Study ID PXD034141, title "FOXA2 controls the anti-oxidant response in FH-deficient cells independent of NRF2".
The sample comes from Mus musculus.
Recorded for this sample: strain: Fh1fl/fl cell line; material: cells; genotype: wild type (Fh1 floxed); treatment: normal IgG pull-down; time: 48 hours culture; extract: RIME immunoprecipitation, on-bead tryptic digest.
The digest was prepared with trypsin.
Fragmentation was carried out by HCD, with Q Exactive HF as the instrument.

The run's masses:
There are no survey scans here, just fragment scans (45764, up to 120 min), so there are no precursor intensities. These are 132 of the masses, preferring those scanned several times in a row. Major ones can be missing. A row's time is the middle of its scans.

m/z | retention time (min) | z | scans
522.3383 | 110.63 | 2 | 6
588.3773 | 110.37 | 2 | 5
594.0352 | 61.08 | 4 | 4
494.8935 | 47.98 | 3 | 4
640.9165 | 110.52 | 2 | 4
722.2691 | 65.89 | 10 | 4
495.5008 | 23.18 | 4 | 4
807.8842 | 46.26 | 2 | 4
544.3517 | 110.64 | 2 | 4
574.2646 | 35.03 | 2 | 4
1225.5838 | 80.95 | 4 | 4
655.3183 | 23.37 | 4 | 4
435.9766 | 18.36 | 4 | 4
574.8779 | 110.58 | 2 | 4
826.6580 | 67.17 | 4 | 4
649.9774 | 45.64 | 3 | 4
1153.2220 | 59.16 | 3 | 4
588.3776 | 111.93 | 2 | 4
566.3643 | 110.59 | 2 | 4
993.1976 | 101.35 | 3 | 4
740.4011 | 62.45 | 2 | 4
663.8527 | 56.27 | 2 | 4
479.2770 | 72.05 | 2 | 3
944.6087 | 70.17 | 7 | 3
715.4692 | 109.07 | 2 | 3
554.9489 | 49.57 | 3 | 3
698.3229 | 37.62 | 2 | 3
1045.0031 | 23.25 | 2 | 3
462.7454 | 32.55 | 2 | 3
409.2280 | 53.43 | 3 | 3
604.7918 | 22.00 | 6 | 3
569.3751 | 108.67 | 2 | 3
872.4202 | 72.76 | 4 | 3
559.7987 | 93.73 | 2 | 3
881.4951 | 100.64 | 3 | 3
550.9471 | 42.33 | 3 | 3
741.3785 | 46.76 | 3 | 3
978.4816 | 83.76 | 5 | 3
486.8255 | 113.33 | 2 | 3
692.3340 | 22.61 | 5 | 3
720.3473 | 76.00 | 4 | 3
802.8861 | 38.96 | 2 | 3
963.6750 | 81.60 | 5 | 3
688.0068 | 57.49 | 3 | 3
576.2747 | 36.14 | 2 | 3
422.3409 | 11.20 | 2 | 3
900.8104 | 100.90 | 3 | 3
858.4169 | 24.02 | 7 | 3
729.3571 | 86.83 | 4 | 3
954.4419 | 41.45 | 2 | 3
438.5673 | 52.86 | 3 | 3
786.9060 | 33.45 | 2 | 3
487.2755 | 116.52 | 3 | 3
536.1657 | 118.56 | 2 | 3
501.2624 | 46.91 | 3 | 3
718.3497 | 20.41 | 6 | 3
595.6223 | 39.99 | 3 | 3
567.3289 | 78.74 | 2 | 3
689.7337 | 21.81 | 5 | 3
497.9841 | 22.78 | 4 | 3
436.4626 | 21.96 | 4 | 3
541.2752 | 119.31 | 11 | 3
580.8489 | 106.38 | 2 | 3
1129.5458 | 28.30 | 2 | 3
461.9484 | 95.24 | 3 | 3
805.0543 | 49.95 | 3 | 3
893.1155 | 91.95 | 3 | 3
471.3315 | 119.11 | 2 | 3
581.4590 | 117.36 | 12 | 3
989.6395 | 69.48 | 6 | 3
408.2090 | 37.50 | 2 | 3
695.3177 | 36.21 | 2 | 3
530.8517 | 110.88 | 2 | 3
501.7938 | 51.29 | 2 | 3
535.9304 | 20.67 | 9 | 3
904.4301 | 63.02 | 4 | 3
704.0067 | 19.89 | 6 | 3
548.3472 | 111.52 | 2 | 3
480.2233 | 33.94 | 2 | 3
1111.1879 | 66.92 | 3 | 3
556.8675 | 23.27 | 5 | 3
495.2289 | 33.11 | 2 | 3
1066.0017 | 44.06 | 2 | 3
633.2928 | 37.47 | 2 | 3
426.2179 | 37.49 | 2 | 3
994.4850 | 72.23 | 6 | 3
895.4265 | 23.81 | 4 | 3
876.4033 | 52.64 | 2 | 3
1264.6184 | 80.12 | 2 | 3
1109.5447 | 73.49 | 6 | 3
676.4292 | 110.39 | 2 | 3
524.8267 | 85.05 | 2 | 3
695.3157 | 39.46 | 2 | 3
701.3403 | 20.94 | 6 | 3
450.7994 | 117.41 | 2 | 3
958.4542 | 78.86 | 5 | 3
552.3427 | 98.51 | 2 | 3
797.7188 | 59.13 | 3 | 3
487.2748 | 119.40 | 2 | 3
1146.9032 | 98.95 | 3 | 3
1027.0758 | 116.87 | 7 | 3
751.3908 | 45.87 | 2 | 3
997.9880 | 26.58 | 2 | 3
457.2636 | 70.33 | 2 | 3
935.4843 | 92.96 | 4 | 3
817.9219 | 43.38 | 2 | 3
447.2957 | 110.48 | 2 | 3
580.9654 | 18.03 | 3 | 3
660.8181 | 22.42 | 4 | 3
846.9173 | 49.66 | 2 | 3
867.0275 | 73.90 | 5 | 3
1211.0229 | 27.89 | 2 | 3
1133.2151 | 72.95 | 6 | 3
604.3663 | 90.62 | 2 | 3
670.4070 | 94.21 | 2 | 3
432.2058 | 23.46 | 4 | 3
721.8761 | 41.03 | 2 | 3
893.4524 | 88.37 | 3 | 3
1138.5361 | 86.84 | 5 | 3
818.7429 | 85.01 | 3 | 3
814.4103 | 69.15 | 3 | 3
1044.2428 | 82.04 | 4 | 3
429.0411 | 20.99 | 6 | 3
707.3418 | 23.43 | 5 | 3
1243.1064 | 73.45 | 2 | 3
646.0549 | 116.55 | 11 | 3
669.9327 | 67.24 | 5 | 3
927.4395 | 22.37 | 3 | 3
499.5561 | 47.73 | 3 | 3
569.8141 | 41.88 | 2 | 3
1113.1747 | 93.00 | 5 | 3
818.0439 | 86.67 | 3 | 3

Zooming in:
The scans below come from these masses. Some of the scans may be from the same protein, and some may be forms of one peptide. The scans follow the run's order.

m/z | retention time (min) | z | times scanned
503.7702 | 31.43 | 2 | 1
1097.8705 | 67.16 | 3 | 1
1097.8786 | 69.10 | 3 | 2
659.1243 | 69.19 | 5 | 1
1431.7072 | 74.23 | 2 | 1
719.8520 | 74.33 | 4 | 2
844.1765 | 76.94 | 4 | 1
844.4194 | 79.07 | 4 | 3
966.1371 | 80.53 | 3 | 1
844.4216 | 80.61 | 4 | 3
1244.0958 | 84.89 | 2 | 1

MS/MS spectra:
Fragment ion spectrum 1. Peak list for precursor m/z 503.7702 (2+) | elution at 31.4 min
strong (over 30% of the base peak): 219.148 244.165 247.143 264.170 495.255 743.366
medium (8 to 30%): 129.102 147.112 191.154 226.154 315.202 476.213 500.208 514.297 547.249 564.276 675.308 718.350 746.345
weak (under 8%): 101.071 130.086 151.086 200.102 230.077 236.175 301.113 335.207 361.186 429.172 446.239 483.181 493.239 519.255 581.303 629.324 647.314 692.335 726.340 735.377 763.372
Assignments: none
Call: none found

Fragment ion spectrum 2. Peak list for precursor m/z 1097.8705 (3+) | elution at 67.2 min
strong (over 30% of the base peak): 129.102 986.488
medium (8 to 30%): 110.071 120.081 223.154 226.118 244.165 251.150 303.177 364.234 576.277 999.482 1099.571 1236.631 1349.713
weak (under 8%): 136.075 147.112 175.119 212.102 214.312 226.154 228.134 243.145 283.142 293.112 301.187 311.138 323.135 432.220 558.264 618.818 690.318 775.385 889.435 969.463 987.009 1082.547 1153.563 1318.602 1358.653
Assignments:
175.119  y1 +R
303.177  y2 +Q
432.220  y3 +E
775.385  y6 +LTE
889.435  y7 +N
986.488  y8 +P
1099.571  y9 +L
1236.631  y10 +H
618.818  y10^2+
1349.713  y11 +L
987.009  y16^2+
576.277  b5
690.318  b6 +N
1318.602  b11
969.463  y8-NH3
1082.547  y9-NH3
558.264  b5-H2O
212.102  internal PN
223.154  internal LH-CO
228.134  internal NL
243.145  internal NK
251.150  internal LH
283.142  internal FY-CO
293.112  internal YE
311.138  internal FY
364.234  internal ILH
110.071  H immonium
120.081  F immonium
136.075  Y immonium
Call: ADNKFNKEQQN(deam)AFYEILHLPNLTEEQR at M+1 (0.55); ADNKFNKEQQ(deam)N(deam)AFYEILHLPNLTEEQR (0.10); ADNKFNKEQ(deam)QN(deam)AFYEILHLPNLTEEQR (0.10); ADNKFNKEQQ(deam)NAFYEILHLPNLTEEQR at M+1 (0.05)
From: Immunoglobulin G-binding protein A (spa, P38507, Staphylococcus aureus), a common contaminant

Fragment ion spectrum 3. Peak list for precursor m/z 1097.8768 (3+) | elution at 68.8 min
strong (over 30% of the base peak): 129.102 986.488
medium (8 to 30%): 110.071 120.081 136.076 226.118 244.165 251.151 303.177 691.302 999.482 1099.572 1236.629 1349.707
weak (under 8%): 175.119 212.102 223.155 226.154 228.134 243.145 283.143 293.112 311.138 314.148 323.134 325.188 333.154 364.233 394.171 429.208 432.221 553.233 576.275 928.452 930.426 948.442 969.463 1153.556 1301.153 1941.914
Assignments:
175.119  y1 +R
303.177  y2 +Q
432.221  y3 +E
986.488  y8
1099.572  y9 +L
1236.629  y10 +H
1349.707  y11 +L
1301.153  y21^2+
429.208  b4
576.275  b5 +F
691.302  b6 +N(deam)
948.442  b8 +KE
1153.556  b19^2+
969.463  y8-NH3
930.426  b8-H2O
212.102  internal PN
223.155  internal LH-CO
228.134  internal NL
243.145  internal NK
251.151  internal LH
283.143  internal FY-CO
293.112  internal YE
311.138  internal FY
325.188  internal LPN
364.233  internal ILH
110.071  H immonium
120.081  F immonium
136.076  Y immonium
Call: ADNKFN(deam)KEQQN(deam)AFYEILHLPNLTEEQR (0.40); ADNKFN(deam)KEQQ(deam)NAFYEILHLPNLTEEQR (0.15); ADNKFN(deam)KEQQNAFYEILHLPNLTEEQR at M+1 (0.15); ADNKFN(deam)KEQ(deam)QNAFYEILHLPNLTEEQR (0.15)
From: Immunoglobulin G-binding protein A (spa, P38507, Staphylococcus aureus), a common contaminant

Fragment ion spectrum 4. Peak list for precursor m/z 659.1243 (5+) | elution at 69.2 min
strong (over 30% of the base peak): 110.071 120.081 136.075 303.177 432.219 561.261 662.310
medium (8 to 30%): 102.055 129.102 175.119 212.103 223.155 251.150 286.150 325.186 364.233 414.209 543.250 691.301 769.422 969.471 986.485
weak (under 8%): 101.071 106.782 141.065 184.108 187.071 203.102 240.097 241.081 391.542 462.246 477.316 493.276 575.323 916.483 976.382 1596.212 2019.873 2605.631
Assignments:
175.119  y1 +R
303.177  y2 +Q
432.219  y3 +E
561.261  y4 +E
662.310  y5 +T
986.485  y8 +PNL
187.071  b2 +AD
691.301  b6
286.150  y2-NH3
414.209  y3-H2O
543.250  y4-H2O
184.108  internal PN-CO
212.103  internal PN
223.155  internal LH-CO
251.150  internal LH
325.186  internal LPN
364.233  internal ILH
462.246  internal HLPN
477.316  internal ILHL
493.276  internal EILH
101.071  Q immonium
102.055  E immonium
110.071  H immonium
120.081  F immonium
136.075  Y immonium
Call: ADNKFN(deam)KEQQNAFYEILHLPNLTEEQR at M+1 (0.25); ADNKFN(deam)KEQQN(deam)AFYEILHLPNLTEEQR (0.20); ADN(deam)KFNKEQQN(deam)AFYEILHLPNLTEEQR (0.15); ADNKFN(deam)KEQQ(deam)NAFYEILHLPNLTEEQR (0.05)
From: Immunoglobulin G-binding protein A (spa, P38507, Staphylococcus aureus), a common contaminant, if the peptide is right

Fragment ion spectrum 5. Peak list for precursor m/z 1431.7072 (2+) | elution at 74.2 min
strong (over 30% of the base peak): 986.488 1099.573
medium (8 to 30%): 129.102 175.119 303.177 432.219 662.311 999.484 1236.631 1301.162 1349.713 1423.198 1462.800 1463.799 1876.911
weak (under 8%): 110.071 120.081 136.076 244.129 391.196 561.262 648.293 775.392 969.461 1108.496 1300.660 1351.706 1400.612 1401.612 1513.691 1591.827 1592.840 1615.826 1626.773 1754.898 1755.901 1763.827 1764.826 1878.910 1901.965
Assignments:
175.119  y1 +R
303.177  y2 +Q
432.219  y3 +E
561.262  y4 +E
662.311  y5 +T
775.392  y6 +L
986.488  y8 +PN
1099.573  y9 +L
1236.631  y10 +H
1349.713  y11 +L
1462.800  y12 +I
1591.827  y13 +E
1754.898  y14 +Y
1901.965  y15 +F
1300.660  y21^2+
391.196  b3 +FN(deam)K
648.293  b5 +EQ
1108.496  b9
1400.612  b11 +YE
1513.691  b12 +I
1626.773  b13 +L
1763.827  b14 +H
1876.911  b15 +L
969.461  y8-NH3
1423.198  precursor-NH3^2+
244.129  internal N(deam)K
110.071  H immonium
120.081  F immonium
136.076  Y immonium
1301.162  y21^2+ iso1
1401.612  b11 iso1
1463.799  y12 iso1
1592.840  y13 iso1
1755.901  y14 iso1
1764.826  b14 iso1
Call: FN(deam)KEQQNAFYEILHLPNLTEEQR (0.95)
From: Immunoglobulin G-binding protein A (spa, P38507, Staphylococcus aureus), a common contaminant

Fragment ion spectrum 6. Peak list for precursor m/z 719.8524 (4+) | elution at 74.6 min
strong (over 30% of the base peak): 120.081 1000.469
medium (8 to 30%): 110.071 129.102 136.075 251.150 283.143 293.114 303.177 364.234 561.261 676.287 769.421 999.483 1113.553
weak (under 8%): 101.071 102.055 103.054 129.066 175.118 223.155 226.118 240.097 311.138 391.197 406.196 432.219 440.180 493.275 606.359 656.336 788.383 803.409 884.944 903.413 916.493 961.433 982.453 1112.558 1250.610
Assignments:
175.118  y1 +R
303.177  y2 +Q
432.219  y3 +E
561.261  y4 +E
676.287  y5 +N(deam)
903.413  y7 +NL
1000.469  y8 +P
1113.553  y9 +L
1250.610  y10 +H
803.409  y13^2+ +EIL
884.944  y14^2+ +Y
391.197  b3 +FN(deam)K
961.433  b8
982.453  y8-H2O
223.155  internal LH-CO
251.150  internal LH
283.143  internal FY-CO
293.114  internal YE
311.138  internal FY
364.234  internal ILH
406.196  internal YEI
440.180  internal FYE
493.275  internal EILH
101.071  Q immonium
102.055  E immonium
110.071  H immonium
120.081  F immonium
136.075  Y immonium
Call: FN(deam)KEQQNAFYEILHLPNLN(deam)EEQR (0.60); FN(deam)KEQQNAFYEILHLPN(deam)LNEEQR (0.15); FNKEQQN(deam)AFYEILHLPNLN(deam)EEQR (0.10)
Localization is not certain.
From: Immunoglobulin G-binding protein A (spa, P38507, Staphylococcus aureus), a common contaminant

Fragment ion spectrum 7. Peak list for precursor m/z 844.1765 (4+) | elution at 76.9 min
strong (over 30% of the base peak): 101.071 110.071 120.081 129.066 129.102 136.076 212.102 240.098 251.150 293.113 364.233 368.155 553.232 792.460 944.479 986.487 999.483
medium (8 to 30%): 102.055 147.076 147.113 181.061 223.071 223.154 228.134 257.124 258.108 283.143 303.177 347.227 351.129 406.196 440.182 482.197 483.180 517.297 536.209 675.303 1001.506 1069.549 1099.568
Assignments:
147.113  y1 +K
347.227  y3 +SL
792.460  y7
944.479  y16^2+
1069.549  y18^2+ +HL
258.108  b2 +EQ
129.102  y1-H2O
240.098  b2-H2O
368.155  b3-H2O
482.197  b4-H2O
483.180  b4-NH3
553.232  b5-H2O
102.055  a1
212.102  internal PN
223.154  internal LH-CO
228.134  internal NL
251.150  internal LH
257.124  internal QQ
293.113  internal YE
364.233  internal ILH
406.196  internal YEI
440.182  internal FYE
101.071  Q immonium
110.071  H immonium
120.081  F immonium
136.076  Y immonium
Call: EQQNAFYEILHLPNLNEEQRN(deam)GFIQSLK (0.45); EQQNAFYEILHLPN(deam)LNEEQRNGFIQSLK (0.05); EQQNAFYEILHLPNLN(deam)EEQRNGFIQSLK (0.05)
Localization is not certain.
From: Immunoglobulin G-binding protein A (spa, P38507, Staphylococcus aureus), a common contaminant, if the peptide is right

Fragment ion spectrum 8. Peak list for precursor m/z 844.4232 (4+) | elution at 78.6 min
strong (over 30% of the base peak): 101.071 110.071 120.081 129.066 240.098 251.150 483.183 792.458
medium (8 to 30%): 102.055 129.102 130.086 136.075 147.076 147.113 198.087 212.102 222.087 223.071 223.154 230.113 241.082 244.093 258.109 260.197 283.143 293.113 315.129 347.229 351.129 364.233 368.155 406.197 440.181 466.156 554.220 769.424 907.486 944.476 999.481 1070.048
Assignments:
147.113  y1 +K
260.197  y2 +L
347.229  y3 +S
792.458  y7
907.486  y8 +N(deam)
944.476  y16^2+
258.109  b2 +EQ
129.102  y1-H2O
130.086  y1-NH3
240.098  b2-H2O
241.082  b2-NH3
368.155  b3-H2O
483.183  b4-H2O
554.220  b5-H2O
102.055  a1
230.113  a2
212.102  internal PN
223.154  internal LH-CO
244.093  internal QN(deam)
251.150  internal LH
293.113  internal YE
315.129  internal QN(deam)A
364.233  internal ILH
406.197  internal YEI
440.181  internal FYE
101.071  Q immonium
110.071  H immonium
120.081  F immonium
136.075  Y immonium
Call: EQQN(deam)AFYEILHLPNLNEEQRN(deam)GFIQSLK (0.60); EQQNAFYEILHLPNLNEEQRN(deam)GFIQSLK at M+1 (0.15)
From: Immunoglobulin G-binding protein A (spa, P38507, Staphylococcus aureus), a common contaminant, if the peptide is right

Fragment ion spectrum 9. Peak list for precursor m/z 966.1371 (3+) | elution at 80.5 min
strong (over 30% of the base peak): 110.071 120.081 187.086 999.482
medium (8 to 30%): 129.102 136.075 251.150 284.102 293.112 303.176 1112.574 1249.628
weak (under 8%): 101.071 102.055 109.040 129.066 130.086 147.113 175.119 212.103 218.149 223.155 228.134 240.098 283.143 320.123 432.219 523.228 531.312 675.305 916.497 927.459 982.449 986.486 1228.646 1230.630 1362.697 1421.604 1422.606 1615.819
Assignments:
175.119  y1 +R
303.176  y2 +Q
432.219  y3 +E
675.305  y5 +NE
999.482  y8 +PNL
1112.574  y9 +L
1249.628  y10 +H
1362.697  y11 +L
1421.604  b11
523.228  b4-H2O
212.103  internal PN
223.155  internal LH-CO
228.134  internal NL
251.150  internal LH
293.112  internal YE
101.071  Q immonium
102.055  E immonium
110.071  H immonium
120.081  F immonium
136.075  Y immonium
1422.606  b11 iso1
Call: FNKEQQNAFYEILHLPNLNEEQR with a sodium ion in place of a proton (+21.982 Da) (unlocalised) (0.40)
From: Immunoglobulin G-binding protein A (spa, P38507, Staphylococcus aureus), a common contaminant, if the peptide is right

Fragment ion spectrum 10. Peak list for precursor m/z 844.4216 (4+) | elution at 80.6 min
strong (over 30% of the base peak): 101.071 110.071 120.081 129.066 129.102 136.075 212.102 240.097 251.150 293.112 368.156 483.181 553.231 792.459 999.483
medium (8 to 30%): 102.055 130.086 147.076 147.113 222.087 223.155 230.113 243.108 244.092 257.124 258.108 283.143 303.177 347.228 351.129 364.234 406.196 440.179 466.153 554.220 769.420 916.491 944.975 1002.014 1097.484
Assignments:
147.113  y1 +K
347.228  y3 +SL
792.459  y7
944.975  y16^2+
258.108  b2 +EQ
129.102  y1-H2O
130.086  y1-NH3
240.097  b2-H2O
368.156  b3-H2O
483.181  b4-NH3
553.231  b5-H2O
554.220  b5-NH3
102.055  a1
230.113  a2
223.155  internal LH-CO
243.108  internal QN
244.092  internal NE
251.150  internal LH
257.124  internal QQ
293.112  internal YE
364.234  internal ILH
406.196  internal YEI
440.179  internal FYE
101.071  Q immonium
110.071  H immonium
120.081  F immonium
136.075  Y immonium
Call: EQQNAFYEILHLPN(deam)LNEEQRN(deam)GFIQSLK (0.20); EQQNAFYEILHLPNLN(deam)EEQRN(deam)GFIQSLK (0.20); EQQNAFYEILHLPNLNEEQ(deam)RN(deam)GFIQSLK (0.10)
Localization is not certain.
From: Immunoglobulin G-binding protein A (spa, P38507, Staphylococcus aureus), a common contaminant, if the peptide is right

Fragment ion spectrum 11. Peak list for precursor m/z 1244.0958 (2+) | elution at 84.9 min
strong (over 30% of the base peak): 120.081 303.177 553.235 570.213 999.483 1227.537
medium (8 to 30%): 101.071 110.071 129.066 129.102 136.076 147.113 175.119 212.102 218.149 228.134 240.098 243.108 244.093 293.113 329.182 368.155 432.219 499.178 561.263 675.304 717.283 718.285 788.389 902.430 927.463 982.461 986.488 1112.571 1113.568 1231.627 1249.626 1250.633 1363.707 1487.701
Assignments:
175.119  y1 +R
303.177  y2 +Q
432.219  y3 +E
561.263  y4 +E
675.304  y5 +N
788.389  y6 +L
902.430  y7 +N
999.483  y8 +P
1112.571  y9 +L
1249.626  y10 +H
1487.701  b12
982.461  y8-NH3
212.102  internal PN
228.134  internal NL
243.108  internal QN
244.093  internal NE
293.113  internal YE
101.071  Q immonium
110.071  H immonium
120.081  F immonium
136.076  Y immonium
1113.568  y9 iso1
1250.633  y10 iso1
Call: EQ(deam)QNAFYEILHLPNLNEEQR at M+1 (0.40); EQQ(deam)N(deam)AFYEILHLPNLNEEQR (0.40)
From: Immunoglobulin G-binding protein A (spa, P38507, Staphylococcus aureus), a common contaminant, if the peptide is right

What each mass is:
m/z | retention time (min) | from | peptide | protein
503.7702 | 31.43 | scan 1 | unlabelled | -
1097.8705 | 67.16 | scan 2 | ADNKFNKEQQN(deam)AFYEILHLPNLTEEQR at M+1 (modification uncertain) | spa of Staphylococcus aureus, a contaminant
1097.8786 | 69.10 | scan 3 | ADNKFN(deam)KEQQN(deam)AFYEILHLPNLTEEQR (modification uncertain) | spa of Staphylococcus aureus, a contaminant
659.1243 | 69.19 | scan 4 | ADNKFN(deam)KEQQNAFYEILHLPNLTEEQR at M+1 (only a guess) | spa of Staphylococcus aureus, a contaminant, if the peptide is right
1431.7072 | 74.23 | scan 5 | FN(deam)KEQQNAFYEILHLPNLTEEQR | spa of Staphylococcus aureus, a contaminant
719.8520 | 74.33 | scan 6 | FN(deam)KEQQNAFYEILHLPNLN(deam)EEQR (site uncertain) | spa of Staphylococcus aureus, a contaminant
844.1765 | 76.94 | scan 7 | EQQNAFYEILHLPNLNEEQRN(deam)GFIQSLK (only a guess) | spa of Staphylococcus aureus, a contaminant, if the peptide is right
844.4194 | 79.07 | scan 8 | EQQN(deam)AFYEILHLPNLNEEQRN(deam)GFIQSLK (uncertain) | spa of Staphylococcus aureus, a contaminant, if the peptide is right
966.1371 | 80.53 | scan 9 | FNKEQQNAFYEILHLPNLNEEQR plus a sodium ion in place of a proton (+21.982 Da), site not determined (only a guess) | spa of Staphylococcus aureus, a contaminant, if the peptide is right
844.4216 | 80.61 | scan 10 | EQQNAFYEILHLPN(deam)LNEEQRN(deam)GFIQSLK (only a guess) | spa of Staphylococcus aureus, a contaminant, if the peptide is right
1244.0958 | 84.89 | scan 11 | EQ(deam)QNAFYEILHLPNLNEEQR at M+1 (only a guess) | spa of Staphylococcus aureus, a contaminant, if the peptide is right

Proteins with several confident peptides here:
- Scans 2, 3, 5 and 6: 3 peptides of Immunoglobulin G-binding protein A (spa, P38507, Staphylococcus aureus), a common contaminant. These scans cover residues 216-238 and 270-296 of its 508 residues. Scans 4, 7, 8, 9, 10 and 11 may belong here too.